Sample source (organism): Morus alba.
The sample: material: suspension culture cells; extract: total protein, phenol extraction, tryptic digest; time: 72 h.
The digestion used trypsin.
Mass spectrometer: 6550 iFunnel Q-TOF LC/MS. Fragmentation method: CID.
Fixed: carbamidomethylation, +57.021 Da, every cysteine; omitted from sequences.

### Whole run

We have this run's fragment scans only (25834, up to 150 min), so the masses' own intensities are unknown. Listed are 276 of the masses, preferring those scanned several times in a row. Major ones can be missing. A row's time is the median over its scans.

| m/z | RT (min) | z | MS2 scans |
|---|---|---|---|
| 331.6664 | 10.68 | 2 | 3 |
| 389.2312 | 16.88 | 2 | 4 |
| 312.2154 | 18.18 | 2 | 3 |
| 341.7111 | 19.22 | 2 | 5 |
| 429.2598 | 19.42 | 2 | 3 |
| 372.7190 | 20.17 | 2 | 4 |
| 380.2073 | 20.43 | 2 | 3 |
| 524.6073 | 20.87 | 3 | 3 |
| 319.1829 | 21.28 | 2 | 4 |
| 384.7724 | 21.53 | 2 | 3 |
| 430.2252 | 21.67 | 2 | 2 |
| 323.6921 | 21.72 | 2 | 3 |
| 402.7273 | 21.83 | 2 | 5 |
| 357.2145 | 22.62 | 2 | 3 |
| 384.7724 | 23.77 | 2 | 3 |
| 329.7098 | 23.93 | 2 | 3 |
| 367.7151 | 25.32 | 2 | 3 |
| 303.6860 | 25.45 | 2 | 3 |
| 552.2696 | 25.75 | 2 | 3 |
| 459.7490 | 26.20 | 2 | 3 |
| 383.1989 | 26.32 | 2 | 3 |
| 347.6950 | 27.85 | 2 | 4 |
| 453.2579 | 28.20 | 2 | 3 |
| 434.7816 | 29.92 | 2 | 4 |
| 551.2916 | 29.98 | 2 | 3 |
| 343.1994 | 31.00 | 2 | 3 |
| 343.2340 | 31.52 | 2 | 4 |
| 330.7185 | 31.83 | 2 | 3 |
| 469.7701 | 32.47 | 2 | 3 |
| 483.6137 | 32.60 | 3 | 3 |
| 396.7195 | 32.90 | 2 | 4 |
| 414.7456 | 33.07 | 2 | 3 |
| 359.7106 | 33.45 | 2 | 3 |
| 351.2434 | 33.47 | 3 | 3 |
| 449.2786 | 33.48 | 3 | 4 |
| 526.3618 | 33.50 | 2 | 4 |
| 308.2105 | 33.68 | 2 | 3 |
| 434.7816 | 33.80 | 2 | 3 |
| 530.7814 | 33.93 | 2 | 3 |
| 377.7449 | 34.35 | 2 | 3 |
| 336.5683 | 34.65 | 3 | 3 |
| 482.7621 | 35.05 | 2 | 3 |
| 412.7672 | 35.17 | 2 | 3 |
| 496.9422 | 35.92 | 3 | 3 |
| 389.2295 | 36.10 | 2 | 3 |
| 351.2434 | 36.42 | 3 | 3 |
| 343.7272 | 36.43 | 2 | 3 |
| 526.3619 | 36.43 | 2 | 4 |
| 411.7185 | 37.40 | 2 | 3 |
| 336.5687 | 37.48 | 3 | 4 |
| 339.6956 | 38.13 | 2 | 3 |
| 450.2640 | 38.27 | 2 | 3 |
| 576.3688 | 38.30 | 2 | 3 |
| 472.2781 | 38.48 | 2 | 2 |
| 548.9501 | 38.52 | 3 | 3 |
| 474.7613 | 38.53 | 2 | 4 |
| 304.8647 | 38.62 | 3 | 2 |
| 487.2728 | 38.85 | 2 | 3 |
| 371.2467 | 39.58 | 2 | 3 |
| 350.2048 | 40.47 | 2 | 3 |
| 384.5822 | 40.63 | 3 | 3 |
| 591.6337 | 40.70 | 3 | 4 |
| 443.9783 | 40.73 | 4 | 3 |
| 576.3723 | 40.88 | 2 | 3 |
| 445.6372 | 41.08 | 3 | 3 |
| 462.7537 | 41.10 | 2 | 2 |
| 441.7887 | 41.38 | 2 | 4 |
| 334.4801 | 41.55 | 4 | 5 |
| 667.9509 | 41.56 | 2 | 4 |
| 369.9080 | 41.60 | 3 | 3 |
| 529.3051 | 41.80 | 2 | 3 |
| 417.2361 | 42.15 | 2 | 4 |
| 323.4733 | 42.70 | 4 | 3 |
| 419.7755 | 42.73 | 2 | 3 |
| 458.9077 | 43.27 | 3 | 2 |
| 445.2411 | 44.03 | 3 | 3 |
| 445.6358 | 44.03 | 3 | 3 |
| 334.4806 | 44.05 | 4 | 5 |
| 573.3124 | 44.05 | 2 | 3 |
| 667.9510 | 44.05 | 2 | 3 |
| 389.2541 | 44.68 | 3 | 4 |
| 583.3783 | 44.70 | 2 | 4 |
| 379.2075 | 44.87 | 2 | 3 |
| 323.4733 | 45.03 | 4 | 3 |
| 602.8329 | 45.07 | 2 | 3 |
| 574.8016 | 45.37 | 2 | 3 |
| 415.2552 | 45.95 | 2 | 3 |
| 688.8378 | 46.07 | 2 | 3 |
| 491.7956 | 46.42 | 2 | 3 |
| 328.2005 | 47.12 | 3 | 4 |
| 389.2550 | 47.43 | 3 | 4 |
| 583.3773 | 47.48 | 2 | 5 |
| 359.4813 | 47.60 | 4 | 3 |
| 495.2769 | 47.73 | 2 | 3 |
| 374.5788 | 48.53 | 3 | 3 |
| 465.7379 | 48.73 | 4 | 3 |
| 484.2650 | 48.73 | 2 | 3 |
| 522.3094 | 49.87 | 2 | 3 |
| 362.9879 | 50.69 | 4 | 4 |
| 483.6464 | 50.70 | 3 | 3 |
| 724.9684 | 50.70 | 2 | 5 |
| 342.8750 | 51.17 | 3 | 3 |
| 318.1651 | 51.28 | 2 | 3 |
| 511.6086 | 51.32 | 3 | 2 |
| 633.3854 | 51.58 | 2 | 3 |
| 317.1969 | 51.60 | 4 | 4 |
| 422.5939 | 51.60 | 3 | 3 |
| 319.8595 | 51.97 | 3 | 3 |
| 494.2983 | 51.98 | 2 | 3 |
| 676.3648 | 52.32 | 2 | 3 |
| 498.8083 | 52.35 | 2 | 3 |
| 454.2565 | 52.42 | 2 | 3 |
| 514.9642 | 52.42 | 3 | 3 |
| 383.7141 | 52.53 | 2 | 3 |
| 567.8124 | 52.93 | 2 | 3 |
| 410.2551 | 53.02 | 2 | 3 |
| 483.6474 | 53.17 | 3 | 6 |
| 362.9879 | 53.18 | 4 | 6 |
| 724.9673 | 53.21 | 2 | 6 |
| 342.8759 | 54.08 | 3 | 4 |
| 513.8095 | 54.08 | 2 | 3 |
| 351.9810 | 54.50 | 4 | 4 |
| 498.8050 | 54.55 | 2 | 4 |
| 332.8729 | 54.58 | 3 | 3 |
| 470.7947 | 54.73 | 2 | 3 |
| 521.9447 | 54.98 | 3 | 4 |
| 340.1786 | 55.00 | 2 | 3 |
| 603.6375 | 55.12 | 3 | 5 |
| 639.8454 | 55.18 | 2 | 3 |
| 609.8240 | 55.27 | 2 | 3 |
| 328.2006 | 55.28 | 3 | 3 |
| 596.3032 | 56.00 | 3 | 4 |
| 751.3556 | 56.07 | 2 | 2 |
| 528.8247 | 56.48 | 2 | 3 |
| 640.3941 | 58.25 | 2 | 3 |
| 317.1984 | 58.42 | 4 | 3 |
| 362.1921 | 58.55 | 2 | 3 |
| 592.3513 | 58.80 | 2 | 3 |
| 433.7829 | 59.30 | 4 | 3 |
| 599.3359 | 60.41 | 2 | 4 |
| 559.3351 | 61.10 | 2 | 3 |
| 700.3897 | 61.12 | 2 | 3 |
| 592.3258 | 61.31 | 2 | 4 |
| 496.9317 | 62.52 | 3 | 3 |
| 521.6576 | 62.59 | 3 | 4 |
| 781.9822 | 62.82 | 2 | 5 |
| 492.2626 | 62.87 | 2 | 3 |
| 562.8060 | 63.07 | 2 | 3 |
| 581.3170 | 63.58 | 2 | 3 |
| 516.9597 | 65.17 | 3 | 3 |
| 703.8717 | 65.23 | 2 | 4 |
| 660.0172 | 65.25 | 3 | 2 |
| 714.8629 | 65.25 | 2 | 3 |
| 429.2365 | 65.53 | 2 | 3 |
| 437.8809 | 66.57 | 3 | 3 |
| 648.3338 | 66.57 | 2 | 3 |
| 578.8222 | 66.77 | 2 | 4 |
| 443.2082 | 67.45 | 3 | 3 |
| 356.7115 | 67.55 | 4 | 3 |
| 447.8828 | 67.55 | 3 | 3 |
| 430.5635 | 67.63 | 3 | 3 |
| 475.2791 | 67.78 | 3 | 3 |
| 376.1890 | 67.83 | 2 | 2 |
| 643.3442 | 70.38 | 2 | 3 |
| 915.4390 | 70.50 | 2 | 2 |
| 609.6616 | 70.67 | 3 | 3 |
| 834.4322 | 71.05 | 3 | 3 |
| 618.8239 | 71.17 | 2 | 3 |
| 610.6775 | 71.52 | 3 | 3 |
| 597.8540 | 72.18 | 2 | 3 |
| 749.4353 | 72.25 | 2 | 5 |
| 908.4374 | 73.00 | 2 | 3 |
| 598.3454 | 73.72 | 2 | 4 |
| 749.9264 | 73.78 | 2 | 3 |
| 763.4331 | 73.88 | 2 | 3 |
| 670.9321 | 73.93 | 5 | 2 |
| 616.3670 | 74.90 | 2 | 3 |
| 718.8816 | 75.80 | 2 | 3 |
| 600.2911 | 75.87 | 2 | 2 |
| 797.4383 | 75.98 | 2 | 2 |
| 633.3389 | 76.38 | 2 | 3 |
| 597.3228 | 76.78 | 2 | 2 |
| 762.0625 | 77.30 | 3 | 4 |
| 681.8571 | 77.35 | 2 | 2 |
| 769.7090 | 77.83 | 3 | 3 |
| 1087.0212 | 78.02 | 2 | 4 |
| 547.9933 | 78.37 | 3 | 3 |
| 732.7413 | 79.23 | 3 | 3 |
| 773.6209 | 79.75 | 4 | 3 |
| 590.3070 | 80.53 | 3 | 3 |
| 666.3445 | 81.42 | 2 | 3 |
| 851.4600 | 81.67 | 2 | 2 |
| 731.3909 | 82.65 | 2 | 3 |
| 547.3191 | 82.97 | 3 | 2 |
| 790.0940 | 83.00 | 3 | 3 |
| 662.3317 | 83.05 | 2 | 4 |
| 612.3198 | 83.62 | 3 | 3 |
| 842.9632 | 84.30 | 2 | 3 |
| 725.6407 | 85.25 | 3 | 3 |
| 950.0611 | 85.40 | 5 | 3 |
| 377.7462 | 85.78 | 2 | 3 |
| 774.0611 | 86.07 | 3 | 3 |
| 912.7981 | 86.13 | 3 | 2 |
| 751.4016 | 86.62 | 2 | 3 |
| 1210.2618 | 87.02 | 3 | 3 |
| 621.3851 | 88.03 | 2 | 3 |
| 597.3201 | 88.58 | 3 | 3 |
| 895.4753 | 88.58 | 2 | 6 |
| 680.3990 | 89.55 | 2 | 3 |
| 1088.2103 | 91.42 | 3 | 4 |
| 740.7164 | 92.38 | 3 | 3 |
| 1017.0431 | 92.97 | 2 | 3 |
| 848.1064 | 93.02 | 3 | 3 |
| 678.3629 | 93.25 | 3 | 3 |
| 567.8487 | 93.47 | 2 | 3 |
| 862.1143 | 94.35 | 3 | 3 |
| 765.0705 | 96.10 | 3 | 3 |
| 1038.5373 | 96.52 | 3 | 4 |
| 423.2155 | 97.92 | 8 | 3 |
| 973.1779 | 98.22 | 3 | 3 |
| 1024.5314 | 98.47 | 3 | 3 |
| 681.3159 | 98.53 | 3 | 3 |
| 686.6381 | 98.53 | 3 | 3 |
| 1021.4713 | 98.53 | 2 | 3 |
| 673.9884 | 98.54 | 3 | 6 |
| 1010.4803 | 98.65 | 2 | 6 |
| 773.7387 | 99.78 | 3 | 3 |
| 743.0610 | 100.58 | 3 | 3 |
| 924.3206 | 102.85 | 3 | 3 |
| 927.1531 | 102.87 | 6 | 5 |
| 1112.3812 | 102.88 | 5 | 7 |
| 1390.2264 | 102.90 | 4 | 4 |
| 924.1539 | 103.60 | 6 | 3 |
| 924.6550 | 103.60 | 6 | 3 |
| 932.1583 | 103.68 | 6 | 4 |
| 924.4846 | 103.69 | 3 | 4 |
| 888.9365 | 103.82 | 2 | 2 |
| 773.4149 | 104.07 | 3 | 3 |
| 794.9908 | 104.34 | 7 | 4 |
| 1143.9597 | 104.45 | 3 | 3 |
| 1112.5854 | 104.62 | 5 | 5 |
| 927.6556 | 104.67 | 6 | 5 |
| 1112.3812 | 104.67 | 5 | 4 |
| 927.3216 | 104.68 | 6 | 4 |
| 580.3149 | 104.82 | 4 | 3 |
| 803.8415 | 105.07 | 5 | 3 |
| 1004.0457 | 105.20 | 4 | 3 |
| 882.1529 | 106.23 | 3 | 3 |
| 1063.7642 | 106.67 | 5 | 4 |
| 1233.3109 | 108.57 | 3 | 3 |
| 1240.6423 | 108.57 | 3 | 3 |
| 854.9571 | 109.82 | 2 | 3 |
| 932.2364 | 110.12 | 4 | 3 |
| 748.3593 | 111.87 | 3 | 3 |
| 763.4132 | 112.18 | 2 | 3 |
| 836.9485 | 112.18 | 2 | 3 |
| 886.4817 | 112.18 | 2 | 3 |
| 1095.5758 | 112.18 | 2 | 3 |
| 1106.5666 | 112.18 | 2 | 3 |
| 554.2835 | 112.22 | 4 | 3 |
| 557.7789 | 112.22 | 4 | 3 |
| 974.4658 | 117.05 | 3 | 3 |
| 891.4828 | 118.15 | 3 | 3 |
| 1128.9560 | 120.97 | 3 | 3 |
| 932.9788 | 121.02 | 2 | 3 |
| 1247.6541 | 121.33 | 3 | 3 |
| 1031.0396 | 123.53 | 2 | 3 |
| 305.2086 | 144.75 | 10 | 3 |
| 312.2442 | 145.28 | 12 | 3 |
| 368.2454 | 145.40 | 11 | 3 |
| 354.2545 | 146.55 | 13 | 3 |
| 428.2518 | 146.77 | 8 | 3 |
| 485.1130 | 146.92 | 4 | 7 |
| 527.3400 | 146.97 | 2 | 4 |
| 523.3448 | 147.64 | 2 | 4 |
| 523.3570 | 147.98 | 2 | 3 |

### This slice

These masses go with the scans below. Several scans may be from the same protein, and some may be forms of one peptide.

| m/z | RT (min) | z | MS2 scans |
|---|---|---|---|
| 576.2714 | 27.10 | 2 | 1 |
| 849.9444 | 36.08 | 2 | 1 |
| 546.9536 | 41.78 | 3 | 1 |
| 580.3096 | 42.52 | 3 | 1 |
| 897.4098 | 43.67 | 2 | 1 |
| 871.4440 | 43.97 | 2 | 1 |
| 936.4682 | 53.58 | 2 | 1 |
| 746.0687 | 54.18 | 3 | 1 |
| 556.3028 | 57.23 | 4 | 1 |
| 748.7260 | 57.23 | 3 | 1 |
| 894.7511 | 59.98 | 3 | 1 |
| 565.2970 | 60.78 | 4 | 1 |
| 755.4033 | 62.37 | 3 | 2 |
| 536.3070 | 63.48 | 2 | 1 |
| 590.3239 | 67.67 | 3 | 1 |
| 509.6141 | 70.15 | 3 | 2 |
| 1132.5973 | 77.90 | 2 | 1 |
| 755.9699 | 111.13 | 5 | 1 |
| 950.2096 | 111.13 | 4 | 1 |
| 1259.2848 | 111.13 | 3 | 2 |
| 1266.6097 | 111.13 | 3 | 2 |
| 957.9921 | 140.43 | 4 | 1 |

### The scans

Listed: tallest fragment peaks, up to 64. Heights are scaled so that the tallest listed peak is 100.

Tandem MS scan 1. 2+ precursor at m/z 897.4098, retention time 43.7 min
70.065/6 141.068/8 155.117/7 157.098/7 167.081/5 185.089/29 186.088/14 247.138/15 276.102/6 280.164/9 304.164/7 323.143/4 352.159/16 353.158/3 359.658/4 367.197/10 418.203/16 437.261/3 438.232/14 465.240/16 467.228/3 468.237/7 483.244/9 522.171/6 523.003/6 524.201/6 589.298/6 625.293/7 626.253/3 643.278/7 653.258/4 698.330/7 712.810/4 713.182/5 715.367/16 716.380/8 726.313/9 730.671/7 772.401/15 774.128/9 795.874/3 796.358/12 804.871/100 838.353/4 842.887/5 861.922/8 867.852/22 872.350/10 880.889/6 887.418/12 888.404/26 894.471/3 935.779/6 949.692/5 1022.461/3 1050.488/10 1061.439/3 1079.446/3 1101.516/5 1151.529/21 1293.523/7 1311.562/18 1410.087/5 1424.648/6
Labelled peaks: 304.164 [y2+ +ER], 418.203 [y3+ +N], 715.367 [y6+ +PSI], 772.401 [y7+ +G], 887.418 [y8+ +D], 1050.488 [y9+ +Y], 1151.529 [y10+ +T], 1311.562 [y11+ +C], 1424.648 [y12+ +I], 804.871 [y14++ +PS], 186.088 [b2+ +AN], 643.278 [b6+], 1079.446 [b10+], 795.874 [y14-H2O++], 796.358 [y14-NH3++], 352.159 [b4-H2O+], 465.240 [b5-H2O+], 626.253 [b6-NH3+], 726.313 [b7-H2O+], 1061.439 [b10-H2O+], 888.404 [precursor-H2O++], 70.065 [P immonium]
ID: ANPSICTYDGPSINER
Reliability: near certain, 99%
From: a variant or close relative of Chalcone synthase 3 (CHS3, A0A0M3STX2, Morus alba)

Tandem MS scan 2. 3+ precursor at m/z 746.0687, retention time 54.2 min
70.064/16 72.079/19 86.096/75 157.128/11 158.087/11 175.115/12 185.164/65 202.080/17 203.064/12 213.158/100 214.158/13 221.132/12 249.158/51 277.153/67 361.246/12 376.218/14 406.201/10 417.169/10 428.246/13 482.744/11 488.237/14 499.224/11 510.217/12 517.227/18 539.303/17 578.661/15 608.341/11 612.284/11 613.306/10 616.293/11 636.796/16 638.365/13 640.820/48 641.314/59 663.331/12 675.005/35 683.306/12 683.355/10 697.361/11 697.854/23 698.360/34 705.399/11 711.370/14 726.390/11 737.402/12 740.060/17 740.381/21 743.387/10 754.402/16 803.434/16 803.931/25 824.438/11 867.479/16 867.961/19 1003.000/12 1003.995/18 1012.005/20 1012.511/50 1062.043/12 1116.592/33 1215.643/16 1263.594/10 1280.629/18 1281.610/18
Labelled peaks: 175.115 [y1+ +R], 539.303 [y5+], 638.365 [y6+ +V], 1280.629 [y12+], 640.820 [y12++], 697.361 [y13++ +L], 803.434 [y15++ +VI], 1012.511 [y19++], 1062.043 [y20++ +V], 213.158 [b2+ +LV], 482.744 [y9-H2O++], 1263.594 [y12-NH3+], 1003.995 [y19-NH3++], 613.306 [b6-H2O+], 185.164 [a2+], 740.060 [precursor-H2O+++], 740.381 [precursor-NH3+++], 70.064 [P immonium], 72.079 [V immonium], 86.096 [L/I immonium], 803.931 [y15++ isotope]
ID: LVSTSE[Methyl]VILPNSENTVGGHLR
Reliability: long shot, 25%
Lower-ranked matches: LISTSEVILPNSENTVGGHLR (long shot, 5%); another sequence or form (likely, 70%)
Different peptides fit this precursor.
From: a variant or close relative of Chalcone synthase 3 (CHS3, A0A0M3STX2, Morus alba), if the peptide is right

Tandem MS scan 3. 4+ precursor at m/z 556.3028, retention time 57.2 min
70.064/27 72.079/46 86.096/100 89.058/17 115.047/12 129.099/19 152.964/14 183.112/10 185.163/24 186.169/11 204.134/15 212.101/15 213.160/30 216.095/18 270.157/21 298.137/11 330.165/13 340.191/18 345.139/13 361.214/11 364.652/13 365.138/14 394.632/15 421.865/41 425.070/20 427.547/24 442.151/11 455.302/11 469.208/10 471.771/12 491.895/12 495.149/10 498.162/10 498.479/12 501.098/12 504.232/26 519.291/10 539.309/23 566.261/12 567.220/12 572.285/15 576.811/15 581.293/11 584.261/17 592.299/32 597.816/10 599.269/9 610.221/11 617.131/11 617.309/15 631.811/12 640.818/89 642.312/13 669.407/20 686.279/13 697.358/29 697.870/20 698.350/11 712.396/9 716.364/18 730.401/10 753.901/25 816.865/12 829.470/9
Labelled peaks: 539.309 [y5+], 270.157 [y5++], 592.299 [y11++], 640.818 [y12++ +P], 427.547 [y12+++], 697.358 [y13++ +L], 753.901 [y14++ +I], 213.160 [b2+ +LV], 617.309 [b6+], 829.470 [b8+ +VI], 361.214 [y7-H2O++], 631.811 [y12-H2O++], 185.163 [a2+], 212.101 [PN internal], 345.139 [ENT internal], 70.064 [P immonium], 72.079 [V immonium], 86.096 [L/I immonium]
ID: LVSTSEVILPNSENTVGGHLR
Reliability: very likely, 90%
From: a variant or close relative of Chalcone synthase 3 (CHS3, A0A0M3STX2, Morus alba)

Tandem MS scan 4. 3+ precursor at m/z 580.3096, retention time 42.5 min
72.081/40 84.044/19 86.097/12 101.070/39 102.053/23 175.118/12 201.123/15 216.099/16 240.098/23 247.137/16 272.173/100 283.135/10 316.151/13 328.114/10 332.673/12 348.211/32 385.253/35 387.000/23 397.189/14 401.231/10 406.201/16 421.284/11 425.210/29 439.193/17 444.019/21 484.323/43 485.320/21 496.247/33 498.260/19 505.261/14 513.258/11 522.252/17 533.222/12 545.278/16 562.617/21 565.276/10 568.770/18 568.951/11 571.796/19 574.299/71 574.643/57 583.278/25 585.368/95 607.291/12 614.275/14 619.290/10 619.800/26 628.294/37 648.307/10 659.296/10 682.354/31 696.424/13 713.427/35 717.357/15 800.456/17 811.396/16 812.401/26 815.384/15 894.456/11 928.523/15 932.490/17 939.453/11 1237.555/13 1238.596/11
Labelled peaks: 175.118 [y1+ +R], 272.173 [y2+ +P], 385.253 [y3+ +I], 484.323 [y4+ +V], 585.368 [y5+ +T], 713.427 [y6+ +Q], 800.456 [y7+ +S], 928.523 [y8+ +Q], 283.135 [b3+ +APN], 397.189 [b4+ +N], 496.247 [b5+ +V], 583.278 [b6+ +S], 682.354 [b7+ +V], 811.396 [b8+ +E], 939.453 [b9+ +Q], 348.211 [y6-H2O++], 565.276 [b6-H2O+], 574.299 [precursor-H2O+++], 574.643 [precursor-NH3+++], 201.123 [TV internal], 316.151 [SVE internal], 425.210 [PNNV internal], 72.081 [V immonium], 84.044 [E-H2O immonium], 86.097 [L/I immonium], 101.070 [Q immonium]
ID: APNNVSVEQSQTVIPR
Reliability: near certain, 99%
From: a variant or close relative of Chalcone synthase 3 (CHS3, A0A0M3STX2, Morus alba)

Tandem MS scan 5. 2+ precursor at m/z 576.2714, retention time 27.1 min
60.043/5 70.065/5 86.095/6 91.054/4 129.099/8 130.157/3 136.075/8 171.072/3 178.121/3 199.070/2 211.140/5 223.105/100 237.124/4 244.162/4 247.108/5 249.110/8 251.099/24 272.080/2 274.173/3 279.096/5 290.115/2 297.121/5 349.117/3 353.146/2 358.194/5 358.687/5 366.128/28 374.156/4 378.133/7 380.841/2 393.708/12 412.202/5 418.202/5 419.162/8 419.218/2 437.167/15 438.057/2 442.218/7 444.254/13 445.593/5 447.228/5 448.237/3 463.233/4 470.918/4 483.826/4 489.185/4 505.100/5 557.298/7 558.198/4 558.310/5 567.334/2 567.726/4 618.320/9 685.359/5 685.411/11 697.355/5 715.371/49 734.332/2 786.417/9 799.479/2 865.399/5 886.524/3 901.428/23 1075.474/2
Labelled peaks: 418.202 [y3+ +NER], 618.320 [y5+ +SI], 715.371 [y6+ +P], 358.194 [y6++], 786.417 [y7+ +A], 393.708 [y7++], 901.428 [y8+ +D], 251.099 [b2+ +SY], 366.128 [b3+ +D], 437.167 [b4+ +A], 734.332 [b7+ +PSI], 697.355 [y6-H2O+], 442.218 [y8-H2O++], 419.162 [b4-H2O+], 223.105 [a2+], 279.096 [YD internal], 70.065 [P immonium], 86.095 [L/I immonium], 136.075 [Y immonium]
ID: SYDAPSINER
Reliability: near certain, 98%
From: a variant or close relative of Chalcone synthase 3 (CHS3, A0A0M3STX2, Morus alba)

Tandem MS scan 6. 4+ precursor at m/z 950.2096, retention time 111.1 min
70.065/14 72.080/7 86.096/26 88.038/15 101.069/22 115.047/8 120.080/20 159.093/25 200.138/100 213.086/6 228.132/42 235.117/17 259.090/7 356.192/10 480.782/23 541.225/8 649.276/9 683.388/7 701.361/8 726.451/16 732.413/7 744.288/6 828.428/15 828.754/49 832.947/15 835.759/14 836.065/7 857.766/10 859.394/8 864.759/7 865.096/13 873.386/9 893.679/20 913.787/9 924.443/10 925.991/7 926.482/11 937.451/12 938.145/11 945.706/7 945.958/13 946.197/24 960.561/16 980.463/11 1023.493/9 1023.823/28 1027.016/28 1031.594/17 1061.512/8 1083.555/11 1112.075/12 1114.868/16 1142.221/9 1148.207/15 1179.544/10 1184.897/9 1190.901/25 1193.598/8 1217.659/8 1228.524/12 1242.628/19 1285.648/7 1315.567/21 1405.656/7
Labelled peaks: -
ID: no peptide assigned

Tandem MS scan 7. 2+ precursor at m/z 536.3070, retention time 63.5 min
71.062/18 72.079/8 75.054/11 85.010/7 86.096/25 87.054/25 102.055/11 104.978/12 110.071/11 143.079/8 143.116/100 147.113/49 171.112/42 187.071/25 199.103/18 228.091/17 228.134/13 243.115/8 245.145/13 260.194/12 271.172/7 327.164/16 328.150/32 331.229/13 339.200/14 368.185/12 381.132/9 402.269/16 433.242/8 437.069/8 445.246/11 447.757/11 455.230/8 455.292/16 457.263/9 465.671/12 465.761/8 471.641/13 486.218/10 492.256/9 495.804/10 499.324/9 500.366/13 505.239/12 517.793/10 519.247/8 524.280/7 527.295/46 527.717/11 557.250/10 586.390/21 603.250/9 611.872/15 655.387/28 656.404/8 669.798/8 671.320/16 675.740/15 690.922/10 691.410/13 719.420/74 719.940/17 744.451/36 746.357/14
Labelled peaks: 147.113 [y1+ +K], 260.194 [y2+ +I], 331.229 [y3+ +A], 402.269 [y4+ +A], 586.390 [y6+ +AI], 744.451 [y8+ +SA], 465.761 [y10++ +GE], 199.103 [b2+ +[Formyl]-LG], 328.150 [b3+ +E], 486.218 [b5+ +SA], 557.250 [b6+ +A], 171.112 [a2+], 527.295 [precursor-H2O++], 86.096 [L/I immonium], 102.055 [E immonium]
ID: [Formyl]-LGESAAIAAIK
Reliability: toss-up, 45%
Lower-ranked matches: [Formyl]-LGESAAIAALK (toss-up, 45%)
Mass alone cannot separate the I and L versions.
From: a variant or close relative of Chalcone synthase 3 (CHS3, A0A0M3STX2, Morus alba)

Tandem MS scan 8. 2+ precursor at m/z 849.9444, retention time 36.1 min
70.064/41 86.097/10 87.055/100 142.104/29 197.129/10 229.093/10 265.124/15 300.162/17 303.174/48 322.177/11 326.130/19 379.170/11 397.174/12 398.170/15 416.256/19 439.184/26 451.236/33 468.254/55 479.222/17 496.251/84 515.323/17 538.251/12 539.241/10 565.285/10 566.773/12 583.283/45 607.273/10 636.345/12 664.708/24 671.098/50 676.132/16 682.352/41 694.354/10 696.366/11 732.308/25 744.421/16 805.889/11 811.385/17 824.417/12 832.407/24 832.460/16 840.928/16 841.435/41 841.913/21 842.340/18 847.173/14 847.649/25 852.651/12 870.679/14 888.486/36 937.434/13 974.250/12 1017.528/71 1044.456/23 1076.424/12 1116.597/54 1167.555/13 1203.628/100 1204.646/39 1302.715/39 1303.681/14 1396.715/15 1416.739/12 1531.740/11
Labelled peaks: 303.174 [y2+ +QR], 416.256 [y3+ +I], 515.323 [y4+ +V], 888.486 [y8+], 1017.528 [y9+ +E], 1116.597 [y10+ +V], 1203.628 [y11+ +S], 1302.715 [y12+ +V], 1416.739 [y13+ +N], 496.251 [b5+], 583.283 [b6+ +S], 682.352 [b7+ +V], 811.385 [b8+ +E], 1396.715 [b14+], 379.170 [b4-H2O+], 479.222 [b5-NH3+], 937.434 [b10-H2O+], 468.254 [a5+], 840.928 [precursor-H2O++], 841.435 [precursor-NH3++], 229.093 [NN internal], 70.064 [P immonium], 86.097 [L/I immonium], 87.055 [N immonium]
ID: APNNVSVEGSQTVIQR
Reliability: near certain, 99%
From: a variant or close relative of Chalcone synthase 3 (CHS3, A0A0M3STX2, Morus alba)

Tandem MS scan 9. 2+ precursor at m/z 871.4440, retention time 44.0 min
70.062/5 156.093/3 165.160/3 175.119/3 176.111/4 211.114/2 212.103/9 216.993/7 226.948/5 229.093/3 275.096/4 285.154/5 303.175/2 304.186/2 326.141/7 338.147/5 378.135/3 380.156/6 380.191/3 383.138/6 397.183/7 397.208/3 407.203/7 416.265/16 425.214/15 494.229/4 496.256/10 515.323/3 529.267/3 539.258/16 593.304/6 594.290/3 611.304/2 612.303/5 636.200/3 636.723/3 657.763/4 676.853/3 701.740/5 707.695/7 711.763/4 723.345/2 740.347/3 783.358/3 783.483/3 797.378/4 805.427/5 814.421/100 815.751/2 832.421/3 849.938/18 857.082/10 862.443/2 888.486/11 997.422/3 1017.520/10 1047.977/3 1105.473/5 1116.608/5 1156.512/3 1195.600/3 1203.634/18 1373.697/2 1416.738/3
Relative to scan 8, the neutral mass is about 43.00 Da heavier. The peaks in common include scan 8's y2+, y3+, y4+, y8+, y9+, y10+, y11+ and y13+. Shifted by that mass: scan 8's b5+ to 539.258.
Labelled peaks: 175.119 [y1+ +R], 303.175 [y2+ +Q], 416.265 [y3+ +I], 515.323 [y4+ +V], 888.486 [y8+], 1017.520 [y9+ +E], 1116.608 [y10+ +V], 1203.634 [y11+ +S], 1416.738 [y13+ +NV], 814.421 [y15++ +PN], 212.103 [b2+ +[Carbamyl]-AP], 326.141 [b3+ +N], 539.258 [b5+ +NV], 593.304 [y11-H2O++], 805.427 [y15-H2O++], 862.443 [precursor-H2O++], 229.093 [NN internal], 425.214 [PNNV internal], 70.062 [P immonium]
ID: [Carbamyl]-APNNVSVEGSQTVIQR
Reliability: very likely, 90%
From: a variant or close relative of Chalcone synthase 3 (CHS3, A0A0M3STX2, Morus alba)

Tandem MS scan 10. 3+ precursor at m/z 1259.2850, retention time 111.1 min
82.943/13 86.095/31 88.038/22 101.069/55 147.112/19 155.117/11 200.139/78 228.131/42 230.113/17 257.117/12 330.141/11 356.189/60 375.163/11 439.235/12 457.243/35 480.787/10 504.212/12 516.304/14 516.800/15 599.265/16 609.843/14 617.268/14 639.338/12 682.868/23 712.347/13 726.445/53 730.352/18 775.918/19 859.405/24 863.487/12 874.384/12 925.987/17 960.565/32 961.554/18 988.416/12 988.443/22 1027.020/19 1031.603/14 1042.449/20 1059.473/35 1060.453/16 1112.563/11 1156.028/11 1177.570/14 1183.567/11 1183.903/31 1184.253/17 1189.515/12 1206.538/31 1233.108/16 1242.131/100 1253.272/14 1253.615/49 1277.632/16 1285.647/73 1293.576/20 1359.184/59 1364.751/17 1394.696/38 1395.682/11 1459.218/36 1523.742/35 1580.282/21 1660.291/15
Labelled peaks: 147.112 [y1+ +K], 726.445 [y8+], 960.565 [y10+ +PH], 480.787 [y10++], 1031.603 [y11+ +A], 516.304 [y11++], 1364.751 [y13+ +FW], 682.868 [y13++], 775.918 [y15++ +SV], 925.987 [y17++ +WN], 1027.020 [y19++ +SD], 1242.131 [y23++], 1285.647 [y24++ +S], 1359.184 [y25++ +F], 1394.696 [y26++ +A], 1459.218 [y27++ +E], 1523.742 [y28++ +E], 1580.282 [y29++ +L], 1660.291 [y30++ +C], 1183.567 [y32+++ +QT], 228.131 [b2+ +NI], 356.189 [b3+ +Q], 457.243 [b4+ +T], 617.268 [b5+ +C], 730.352 [b6+ +L], 859.405 [b7+ +E], 988.443 [b8+ +E], 1059.473 [b9+ +A], 1206.538 [b10+ +F], 1293.576 [b11+ +S], 1233.108 [y23-H2O++], 439.235 [b4-H2O+], 599.265 [b5-H2O+], 712.347 [b6-H2O+], 1042.449 [b9-NH3+], 1189.515 [b10-NH3+], 200.139 [a2+], 1253.272 [precursor-H2O+++], 1253.615 [precursor-NH3+++], 230.113 [QT internal], 504.212 [TCLE internal], 86.095 [L/I immonium], 88.038 [D immonium], 1183.903 [y32+++ isotope]
ID: NIQTCLEEAFSPYGISDWNSVFWAPHPGGAAIIK
Reliability: near certain, 99%
From: a variant or close relative of Chalcone synthase 3 (CHS3, A0A0M3STX2, Morus alba)

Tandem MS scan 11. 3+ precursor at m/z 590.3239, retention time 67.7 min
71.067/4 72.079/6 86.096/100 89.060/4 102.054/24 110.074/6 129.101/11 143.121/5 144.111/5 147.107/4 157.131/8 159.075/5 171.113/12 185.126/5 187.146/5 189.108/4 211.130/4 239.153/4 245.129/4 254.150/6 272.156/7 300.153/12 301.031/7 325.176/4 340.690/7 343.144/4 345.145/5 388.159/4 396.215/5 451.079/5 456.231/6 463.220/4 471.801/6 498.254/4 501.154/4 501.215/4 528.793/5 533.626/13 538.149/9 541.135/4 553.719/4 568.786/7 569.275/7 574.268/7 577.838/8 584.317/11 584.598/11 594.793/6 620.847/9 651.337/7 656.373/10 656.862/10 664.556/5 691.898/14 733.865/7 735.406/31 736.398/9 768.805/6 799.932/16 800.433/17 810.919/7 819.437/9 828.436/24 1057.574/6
Labelled peaks: 528.793 [y9++], 620.847 [y11++ +IA], 656.373 [y12++ +A], 691.898 [y13++ +A], 735.406 [y14++ +S], 799.932 [y15++ +E], 828.436 [y16++ +G], 171.113 [b2+ +LG], 300.153 [b3+ +E], 129.101 [y1-H2O+], 819.437 [y16-H2O++], 272.156 [a3+], 584.317 [precursor-H2O+++], 157.131 [AI-CO internal], 159.075 [SA internal], 185.126 [AI internal], 86.096 [L/I immonium], 102.054 [E immonium], 800.433 [y15++ isotope]
ID: LGESAAIAAIKEWGQPK
Reliability: toss-up, 45%
Lower-ranked matches: LGESAAIAALKEWGQPK (toss-up, 45%)
Mass alone cannot separate the I and L versions.
From: a variant or close relative of Chalcone synthase 3 (CHS3, A0A0M3STX2, Morus alba)

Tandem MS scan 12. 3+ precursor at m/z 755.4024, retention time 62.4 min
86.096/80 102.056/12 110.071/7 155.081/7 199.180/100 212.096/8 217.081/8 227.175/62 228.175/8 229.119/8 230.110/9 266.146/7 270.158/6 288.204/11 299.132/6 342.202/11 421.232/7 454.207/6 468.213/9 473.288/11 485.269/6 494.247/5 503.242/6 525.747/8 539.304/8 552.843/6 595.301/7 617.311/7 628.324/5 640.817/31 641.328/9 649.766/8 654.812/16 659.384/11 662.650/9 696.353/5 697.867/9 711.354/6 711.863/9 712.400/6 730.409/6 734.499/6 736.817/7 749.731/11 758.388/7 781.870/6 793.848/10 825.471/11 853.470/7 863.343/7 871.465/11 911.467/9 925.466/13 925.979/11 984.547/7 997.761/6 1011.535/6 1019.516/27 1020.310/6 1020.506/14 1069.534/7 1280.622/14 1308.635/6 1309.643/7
Labelled peaks: 288.204 [y2+ +LR], 539.304 [y5+ +GGH], 270.158 [y5++], 853.470 [y8+ +NTV], 1069.534 [y10+ +SE], 1280.622 [y12+ +PN], 640.817 [y12++], 911.467 [y17++], 1019.516 [y19++ +S[Formyl]T], 227.175 [b2+ +LI], 342.202 [b3+ +S[Formyl]], 758.388 [b7+], 871.465 [b8+ +I], 984.547 [b9+ +L], 199.180 [a2+], 749.731 [precursor-NH3+++], 217.081 [S[Formyl]T internal], 229.119 [IS[Formyl] internal], 299.132 [PNS internal], 86.096 [L/I immonium], 110.071 [H immonium]
ID: LIS[Formyl]TSEVILPNSENTVGGHLR
Reliability: toss-up, 50%
Lower-ranked matches: LISTS[Formyl]EVILPNSENTVGGHLR (long shot, 35%); another sequence or form (long shot, 15%)
The site of the modification is ambiguous.
From: a variant or close relative of Chalcone synthase 3 (CHS3, A0A0M3STX2, Morus alba), if the peptide is right

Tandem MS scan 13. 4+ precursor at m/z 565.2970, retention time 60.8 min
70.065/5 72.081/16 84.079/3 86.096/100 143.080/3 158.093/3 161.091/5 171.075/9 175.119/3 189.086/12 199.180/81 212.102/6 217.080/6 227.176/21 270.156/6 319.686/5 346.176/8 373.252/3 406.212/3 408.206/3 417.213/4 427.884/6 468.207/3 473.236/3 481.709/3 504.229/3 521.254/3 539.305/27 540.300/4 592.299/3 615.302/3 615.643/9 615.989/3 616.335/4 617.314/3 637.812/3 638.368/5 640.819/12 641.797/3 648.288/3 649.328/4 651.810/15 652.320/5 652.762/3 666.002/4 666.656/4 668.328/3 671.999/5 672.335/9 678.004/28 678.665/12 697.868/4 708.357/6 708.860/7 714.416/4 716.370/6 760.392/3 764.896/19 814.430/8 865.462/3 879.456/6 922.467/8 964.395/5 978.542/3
Labelled peaks: -
ID: not identified

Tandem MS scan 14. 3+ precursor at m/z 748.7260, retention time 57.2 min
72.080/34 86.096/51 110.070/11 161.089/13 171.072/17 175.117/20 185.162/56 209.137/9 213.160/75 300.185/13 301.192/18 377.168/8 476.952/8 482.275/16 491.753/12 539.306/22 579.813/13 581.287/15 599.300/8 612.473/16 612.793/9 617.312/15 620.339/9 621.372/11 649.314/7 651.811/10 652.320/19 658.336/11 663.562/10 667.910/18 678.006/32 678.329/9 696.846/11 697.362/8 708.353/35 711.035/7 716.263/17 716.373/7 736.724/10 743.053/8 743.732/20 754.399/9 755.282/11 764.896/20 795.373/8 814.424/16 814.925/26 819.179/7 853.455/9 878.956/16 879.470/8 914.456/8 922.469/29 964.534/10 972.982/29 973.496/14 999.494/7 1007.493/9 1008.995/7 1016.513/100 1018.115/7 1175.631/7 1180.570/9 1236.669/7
Labelled peaks: -
ID: no peptide assigned

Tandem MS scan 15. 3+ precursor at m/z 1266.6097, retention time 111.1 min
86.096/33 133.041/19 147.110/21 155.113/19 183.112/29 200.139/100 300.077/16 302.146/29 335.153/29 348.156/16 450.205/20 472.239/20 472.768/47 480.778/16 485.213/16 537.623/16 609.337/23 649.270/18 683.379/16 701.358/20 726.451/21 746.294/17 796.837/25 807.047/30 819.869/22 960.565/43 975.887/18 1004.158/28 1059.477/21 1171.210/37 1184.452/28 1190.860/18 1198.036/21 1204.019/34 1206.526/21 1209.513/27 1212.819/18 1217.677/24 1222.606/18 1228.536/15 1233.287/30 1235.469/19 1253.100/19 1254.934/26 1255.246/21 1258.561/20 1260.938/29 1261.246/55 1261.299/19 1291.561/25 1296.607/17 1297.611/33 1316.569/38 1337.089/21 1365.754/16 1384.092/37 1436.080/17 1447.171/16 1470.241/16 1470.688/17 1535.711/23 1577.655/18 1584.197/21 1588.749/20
Labelled peaks: -
ID: unknown

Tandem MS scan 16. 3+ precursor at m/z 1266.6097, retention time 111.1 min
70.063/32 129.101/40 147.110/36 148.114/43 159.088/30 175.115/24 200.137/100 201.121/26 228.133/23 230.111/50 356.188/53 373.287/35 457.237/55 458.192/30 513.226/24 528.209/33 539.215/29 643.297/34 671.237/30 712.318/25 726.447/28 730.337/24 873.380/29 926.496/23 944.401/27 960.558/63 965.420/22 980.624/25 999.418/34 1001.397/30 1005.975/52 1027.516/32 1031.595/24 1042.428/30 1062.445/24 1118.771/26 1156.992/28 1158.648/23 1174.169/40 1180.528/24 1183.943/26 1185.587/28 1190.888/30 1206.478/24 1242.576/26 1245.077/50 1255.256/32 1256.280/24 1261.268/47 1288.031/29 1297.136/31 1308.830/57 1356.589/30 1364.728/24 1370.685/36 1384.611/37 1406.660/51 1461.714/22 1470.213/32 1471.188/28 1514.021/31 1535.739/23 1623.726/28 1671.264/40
Labelled peaks: 147.110 [y1+ +K], 373.287 [y3+ +II], 726.447 [y8+], 960.558 [y10+ +PH], 1031.595 [y11+ +A], 1364.728 [y13+ +FW], 1470.213 [y27++], 1671.264 [y30++ +CLE], 1190.888 [y32+++ +QT], 228.133 [b2+ +NI], 356.188 [b3+ +Q], 457.237 [b4+ +T], 730.337 [b6+ +CL], 129.101 [y1-H2O+], 1461.714 [y27-NH3++], 200.137 [a2+], 70.063 [P immonium]
ID: NIQTCLEEAFSPYGISDWNSVFWAPHPGGAAIIK plus a sodium ion in place of a proton (+21.982 Da), site not determined
Reliability: toss-up, 40%
Lower-ranked matches: another sequence or form (toss-up, 60%)
From: a variant or close relative of Chalcone synthase 3 (CHS3, A0A0M3STX2, Morus alba), if the peptide is right

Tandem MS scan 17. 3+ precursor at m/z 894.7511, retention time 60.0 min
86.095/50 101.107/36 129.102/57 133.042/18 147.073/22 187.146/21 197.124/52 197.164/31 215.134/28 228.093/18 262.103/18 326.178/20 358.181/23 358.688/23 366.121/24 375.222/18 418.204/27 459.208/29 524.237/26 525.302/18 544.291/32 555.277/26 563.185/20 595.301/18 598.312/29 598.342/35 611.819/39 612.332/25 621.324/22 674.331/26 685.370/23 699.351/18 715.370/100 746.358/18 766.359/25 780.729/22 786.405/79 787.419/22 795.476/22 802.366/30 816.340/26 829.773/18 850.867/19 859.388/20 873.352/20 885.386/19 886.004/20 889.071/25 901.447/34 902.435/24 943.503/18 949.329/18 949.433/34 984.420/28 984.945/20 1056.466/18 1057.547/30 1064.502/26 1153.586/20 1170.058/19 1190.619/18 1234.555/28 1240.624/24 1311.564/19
Relative to scan 5, this peptide measures about 1530.70 Da heavier. Recurring here: scan 5's y3+, y6+, y7+ and y8+.
Labelled peaks: 418.204 [y3+ +NER], 715.370 [y6+ +PSI], 786.405 [y7+ +A], 901.447 [y8+ +D], 1064.502 [y9+ +Y], 1311.564 [y11+ +CS], 1170.058 [y20++], 1234.555 [y21++ +E], 459.208 [b4+], 685.370 [b6+ +IL], 1240.624 [b11+], 766.359 [b13++ +MC], 524.237 [y9-NH3++], 795.476 [b7-H2O+], 611.819 [b11-H2O++], 187.146 [a2+], 889.071 [precursor-NH3+++], 86.095 [L/I immonium], 101.107 [K immonium], 133.042 [C(cam) immonium]
ID: LTEDILKENPSMCSYDAPSINER
Reliability: near certain, 99%
From: a variant or close relative of Chalcone synthase 3 (CHS3, A0A0M3STX2, Morus alba)

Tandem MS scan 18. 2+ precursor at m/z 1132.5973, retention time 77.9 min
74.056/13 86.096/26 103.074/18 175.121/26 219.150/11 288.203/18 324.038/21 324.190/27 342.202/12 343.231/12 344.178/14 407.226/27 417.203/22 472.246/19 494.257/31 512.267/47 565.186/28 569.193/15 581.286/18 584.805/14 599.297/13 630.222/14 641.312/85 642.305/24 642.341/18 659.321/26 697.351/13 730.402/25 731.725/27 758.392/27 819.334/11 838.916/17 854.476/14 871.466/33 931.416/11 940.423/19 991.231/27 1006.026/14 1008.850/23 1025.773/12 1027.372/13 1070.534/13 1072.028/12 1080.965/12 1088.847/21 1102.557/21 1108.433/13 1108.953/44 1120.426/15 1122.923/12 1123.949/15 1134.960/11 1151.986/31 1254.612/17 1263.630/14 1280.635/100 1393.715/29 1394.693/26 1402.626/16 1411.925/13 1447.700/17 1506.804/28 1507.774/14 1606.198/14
Labelled peaks: 175.121 [y1+ +R], 288.203 [y2+ +L], 1280.635 [y12+], 1393.715 [y13+ +L], 1506.804 [y14+ +I], 342.202 [b3+ +[Formyl]-LIS], 659.321 [b6+ +TSE], 758.392 [b7+ +V], 871.466 [b8+ +I], 324.190 [b3-H2O+], 512.267 [b5-H2O+], 641.312 [b6-H2O+], 1394.693 [b13-NH3+], 1507.774 [b14-H2O+], 730.402 [a7+], 86.096 [L/I immonium]
ID: [Formyl]-LISTSEVILPNSENTVGGHLR
Reliability: toss-up, 40%
Lower-ranked matches: another sequence or form (toss-up, 60%)
From: a variant or close relative of Chalcone synthase 3 (CHS3, A0A0M3STX2, Morus alba), if the peptide is right

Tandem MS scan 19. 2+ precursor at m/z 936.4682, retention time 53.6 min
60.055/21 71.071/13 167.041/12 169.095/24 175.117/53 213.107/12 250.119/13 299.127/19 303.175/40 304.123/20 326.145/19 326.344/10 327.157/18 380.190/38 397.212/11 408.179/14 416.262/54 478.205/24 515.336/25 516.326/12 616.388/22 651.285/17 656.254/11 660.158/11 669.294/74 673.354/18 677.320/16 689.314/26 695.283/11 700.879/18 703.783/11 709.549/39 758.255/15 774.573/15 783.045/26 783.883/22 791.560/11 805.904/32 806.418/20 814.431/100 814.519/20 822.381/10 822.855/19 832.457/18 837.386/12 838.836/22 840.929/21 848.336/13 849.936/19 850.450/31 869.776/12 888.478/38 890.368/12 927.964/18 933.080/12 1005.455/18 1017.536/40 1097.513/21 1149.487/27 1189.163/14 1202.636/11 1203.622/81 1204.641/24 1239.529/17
Compared with scan 8, this peptide measures about 173.05 Da heavier. The peaks in common include that scan's y2+, y3+, y4+, y8+, y9+ and y11+. Moved by the same mass: scan 8's b5+ to 669.294 (b6+ here).
Labelled peaks: 175.117 [y1+ +R], 303.175 [y2+ +Q], 416.262 [y3+ +I], 515.336 [y4+ +V], 616.388 [y5+ +T], 888.478 [y8+ +GSQ], 1017.536 [y9+ +E], 1203.622 [y11+ +SV], 814.431 [y15++], 849.936 [y16++ +A], 669.294 [b6+], 805.904 [y15-NH3++], 840.929 [y16-H2O++], 651.285 [b6-H2O+], 837.386 [b8-H2O+], 1239.529 [b12-NH3+], 927.964 [precursor-NH3++], 169.095 [AP internal], 326.145 [PNN internal]
ID: [Acetyl]-MAPNNVSVEGSQTVIQR
Reliability: near certain, 99%
From: a variant or close relative of Chalcone synthase 3 (CHS3, A0A0M3STX2, Morus alba)

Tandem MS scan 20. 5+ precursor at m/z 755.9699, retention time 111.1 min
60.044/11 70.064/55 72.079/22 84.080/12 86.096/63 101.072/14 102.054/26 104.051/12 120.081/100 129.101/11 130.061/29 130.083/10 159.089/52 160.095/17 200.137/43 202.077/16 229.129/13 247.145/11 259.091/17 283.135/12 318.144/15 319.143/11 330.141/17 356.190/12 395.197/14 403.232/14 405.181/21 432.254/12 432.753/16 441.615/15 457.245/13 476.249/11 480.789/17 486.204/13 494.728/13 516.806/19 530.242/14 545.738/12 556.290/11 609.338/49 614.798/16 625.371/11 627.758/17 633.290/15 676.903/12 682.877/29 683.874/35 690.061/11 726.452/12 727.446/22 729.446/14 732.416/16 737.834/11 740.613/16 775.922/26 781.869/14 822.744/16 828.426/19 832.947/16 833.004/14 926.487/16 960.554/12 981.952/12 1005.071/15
Same neutral mass as scan 10, in a different charge state and at about the same time. The peaks in common include scan 10's b3+, b4+, y8+, y10+, y10++, y13++ and y15++.
Labelled peaks: 726.452 [y8+], 432.254 [y9++ +H], 960.554 [y10+ +P], 480.789 [y10++], 609.338 [y12++ +WA], 682.877 [y13++ +F], 732.416 [y14++ +V], 775.922 [y15++ +S], 832.947 [y16++ +N], 828.426 [y23+++], 356.190 [b3+ +NIQ], 457.245 [b4+ +T], 129.101 [y1-H2O+], 200.137 [a2+], 247.145 [VF internal], 259.091 [EE internal], 318.144 [PYG internal], 633.290 [PYGISD internal], 60.044 [S immonium], 70.064 [P immonium], 72.079 [V immonium], 84.080 [K-NH3 immonium], 86.096 [L/I immonium], 101.072 [Q immonium], 102.054 [E immonium], 120.081 [F immonium], 159.089 [W immonium]
ID: NIQTCLEEAFSPYGISDWNSVFWAPHPGGAAIIK
Reliability: very likely, 90%
From: a variant or close relative of Chalcone synthase 3 (CHS3, A0A0M3STX2, Morus alba)

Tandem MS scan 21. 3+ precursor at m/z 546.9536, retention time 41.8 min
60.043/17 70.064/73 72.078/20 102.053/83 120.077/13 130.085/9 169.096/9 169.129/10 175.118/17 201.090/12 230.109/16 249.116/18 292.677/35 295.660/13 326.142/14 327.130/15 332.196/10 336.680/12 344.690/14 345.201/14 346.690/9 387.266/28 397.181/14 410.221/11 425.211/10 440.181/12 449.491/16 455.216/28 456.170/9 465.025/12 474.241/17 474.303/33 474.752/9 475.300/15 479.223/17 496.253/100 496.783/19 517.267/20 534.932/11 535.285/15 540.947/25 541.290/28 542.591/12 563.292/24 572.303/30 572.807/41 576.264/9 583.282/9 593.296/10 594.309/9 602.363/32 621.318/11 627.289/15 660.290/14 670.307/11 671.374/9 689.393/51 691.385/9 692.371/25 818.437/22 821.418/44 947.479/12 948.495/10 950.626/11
Labelled peaks: 175.118 [y1+ +R], 387.266 [y3+ +VI], 474.303 [y4+ +S], 602.363 [y5+ +Q], 689.393 [y6+ +S], 345.201 [y6++], 818.437 [y7+ +E], 947.479 [y8+ +E], 474.241 [y8++], 572.303 [y10++ +PV], 169.096 [b2+ +AP], 397.181 [b4+ +NN], 496.253 [b5+ +V], 593.296 [b6+ +P], 692.371 [b7+ +V], 821.418 [b8+ +E], 292.677 [y5-H2O++], 671.374 [y6-H2O+], 563.292 [y10-H2O++], 479.223 [b5-NH3+], 540.947 [precursor-H2O+++], 425.211 [PNNV internal], 455.216 [PVEE internal], 670.307 [PVEESQ internal], 60.043 [S immonium], 70.064 [P immonium], 72.078 [V immonium], 572.807 [y10++ isotope]
ID: APNNVPVEESQSVIR
Reliability: near certain, 99%
From: a variant or close relative of Chalcone synthase 3 (CHS3, A0A0M3STX2, Morus alba)

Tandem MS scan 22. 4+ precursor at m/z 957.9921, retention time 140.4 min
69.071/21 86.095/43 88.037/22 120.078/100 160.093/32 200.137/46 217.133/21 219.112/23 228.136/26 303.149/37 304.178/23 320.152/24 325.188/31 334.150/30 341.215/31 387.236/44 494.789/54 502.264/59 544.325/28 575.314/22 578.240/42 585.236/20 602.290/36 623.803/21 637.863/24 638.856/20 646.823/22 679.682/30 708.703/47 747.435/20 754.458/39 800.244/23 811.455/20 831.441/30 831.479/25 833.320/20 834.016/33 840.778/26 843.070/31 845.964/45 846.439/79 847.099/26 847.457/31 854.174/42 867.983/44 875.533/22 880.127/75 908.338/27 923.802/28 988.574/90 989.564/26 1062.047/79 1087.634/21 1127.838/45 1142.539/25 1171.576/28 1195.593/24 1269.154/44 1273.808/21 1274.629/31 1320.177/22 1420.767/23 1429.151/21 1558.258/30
Labelled peaks: 754.458 [y8+], 988.574 [y10+ +PH], 494.789 [y10++], 1087.634 [y11+ +V], 544.325 [y11++], 1420.767 [y13+ +FW], 867.983 [y16++ +NSL], 1062.047 [y19++ +SDW], 1269.154 [y23++], 846.439 [y23+++], 880.127 [y24+++ +T], 228.136 [b2+ +NI], 341.215 [b3+ +L], 602.290 [b5+ +TC], 1274.629 [b11-H2O+], 200.137 [a2+], 219.112 [AF internal], 502.264 [PFGIS internal], 86.095 [L/I immonium], 120.078 [F immonium]
ID: NILTCLEEAFTPFGISDWNSLFWVPHPGGAAILR
Reliability: very likely, 90%
From: a variant or close relative of Chalcone synthase 3 (CHS3, A0A0M3STX2, Morus alba)

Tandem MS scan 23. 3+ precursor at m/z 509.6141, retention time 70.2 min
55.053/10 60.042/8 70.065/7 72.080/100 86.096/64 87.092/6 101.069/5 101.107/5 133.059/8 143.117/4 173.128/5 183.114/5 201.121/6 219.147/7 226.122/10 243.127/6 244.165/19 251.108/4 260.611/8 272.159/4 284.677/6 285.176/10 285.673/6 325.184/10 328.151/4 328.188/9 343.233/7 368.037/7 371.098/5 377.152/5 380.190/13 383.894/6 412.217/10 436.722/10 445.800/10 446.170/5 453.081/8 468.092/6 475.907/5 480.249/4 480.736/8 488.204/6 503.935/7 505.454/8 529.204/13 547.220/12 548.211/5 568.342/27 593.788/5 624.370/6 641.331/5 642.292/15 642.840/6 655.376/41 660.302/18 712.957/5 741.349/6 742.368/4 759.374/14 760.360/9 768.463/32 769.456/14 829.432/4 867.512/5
Labelled peaks: 244.165 [y2+ +PK], 343.233 [y3+ +V], 568.342 [y5+ +PQ], 284.677 [y5++], 655.376 [y6+ +S], 328.188 [y6++], 768.463 [y7+ +L], 446.170 [b4+], 547.220 [b5+ +T], 660.302 [b6+ +I], 759.374 [b7+ +V], 529.204 [b5-H2O+], 642.292 [b6-H2O+], 741.349 [b7-H2O+], 503.935 [precursor-NH3+++], 272.159 [GLT internal], 325.184 [PQV internal], 412.217 [SPQV internal], 70.065 [P immonium], 72.080 [V immonium], 86.096 [L/I immonium], 101.107 [K immonium]
ID: DCGLTIVLSPQVPK
Reliability: near certain, 99%
From: a variant or close relative of Chalcone synthase 3 (CHS3, A0A0M3STX2, Morus alba)

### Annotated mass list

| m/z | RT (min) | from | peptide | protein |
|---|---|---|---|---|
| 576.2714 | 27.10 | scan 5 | SYDAPSINER | a variant or close relative of CHS3 |
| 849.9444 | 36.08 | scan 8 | APNNVSVEGSQTVIQR | a variant or close relative of CHS3 |
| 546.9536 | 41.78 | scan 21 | APNNVPVEESQSVIR | a variant or close relative of CHS3 |
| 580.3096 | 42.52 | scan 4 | APNNVSVEQSQTVIPR | a variant or close relative of CHS3 |
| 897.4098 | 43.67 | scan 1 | ANPSICTYDGPSINER | a variant or close relative of CHS3 |
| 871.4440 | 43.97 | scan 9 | [Carbamyl]-APNNVSVEGSQTVIQR | a variant or close relative of CHS3 |
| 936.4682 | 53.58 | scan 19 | [Acetyl]-MAPNNVSVEGSQTVIQR | a variant or close relative of CHS3 |
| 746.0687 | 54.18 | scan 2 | LVSTSE[Methyl]VILPNSENTVGGHLR (only a guess) | a variant or close relative of CHS3, if the peptide is right |
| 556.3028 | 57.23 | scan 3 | LVSTSEVILPNSENTVGGHLR | a variant or close relative of CHS3 |
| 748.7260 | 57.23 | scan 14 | unlabelled | - |
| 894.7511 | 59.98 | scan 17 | LTEDILKENPSMCSYDAPSINER | a variant or close relative of CHS3 |
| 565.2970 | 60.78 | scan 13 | unlabelled | - |
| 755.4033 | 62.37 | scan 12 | LIS[Formyl]TSEVILPNSENTVGGHLR (only a guess) | a variant or close relative of CHS3, if the peptide is right |
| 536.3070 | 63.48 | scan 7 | [Formyl]-LGESAAIAAIK (I or L uncertain) | a variant or close relative of CHS3 |
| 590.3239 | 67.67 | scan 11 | LGESAAIAAIKEWGQPK (I or L uncertain) | a variant or close relative of CHS3 |
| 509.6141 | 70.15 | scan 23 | DCGLTIVLSPQVPK | a variant or close relative of CHS3 |
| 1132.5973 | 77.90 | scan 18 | [Formyl]-LISTSEVILPNSENTVGGHLR (only a guess) | a variant or close relative of CHS3, if the peptide is right |
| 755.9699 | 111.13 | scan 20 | NIQTCLEEAFSPYGISDWNSVFWAPHPGGAAIIK | a variant or close relative of CHS3 |
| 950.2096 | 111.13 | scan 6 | unlabelled | - |
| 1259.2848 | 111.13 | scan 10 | NIQTCLEEAFSPYGISDWNSVFWAPHPGGAAIIK | a variant or close relative of CHS3 |
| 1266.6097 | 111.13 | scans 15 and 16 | NIQTCLEEAFSPYGISDWNSVFWAPHPGGAAIIK plus a sodium ion in place of a proton (+21.982 Da), site not determined (only a guess) | a variant or close relative of CHS3, if the peptide is right |
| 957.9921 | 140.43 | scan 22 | NILTCLEEAFTPFGISDWNSLFWVPHPGGAAILR | a variant or close relative of CHS3 |

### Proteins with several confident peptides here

- Scans 1, 3, 4, 5, 7, 8, 9, 10, 11, 17, 19, 20, 21, 22 and 23: 13 peptides of Chalcone synthase 3 (CHS3, A0A0M3STX2, Morus alba) or of its close relatives. Scans 2, 12, 16 and 18 may belong here too.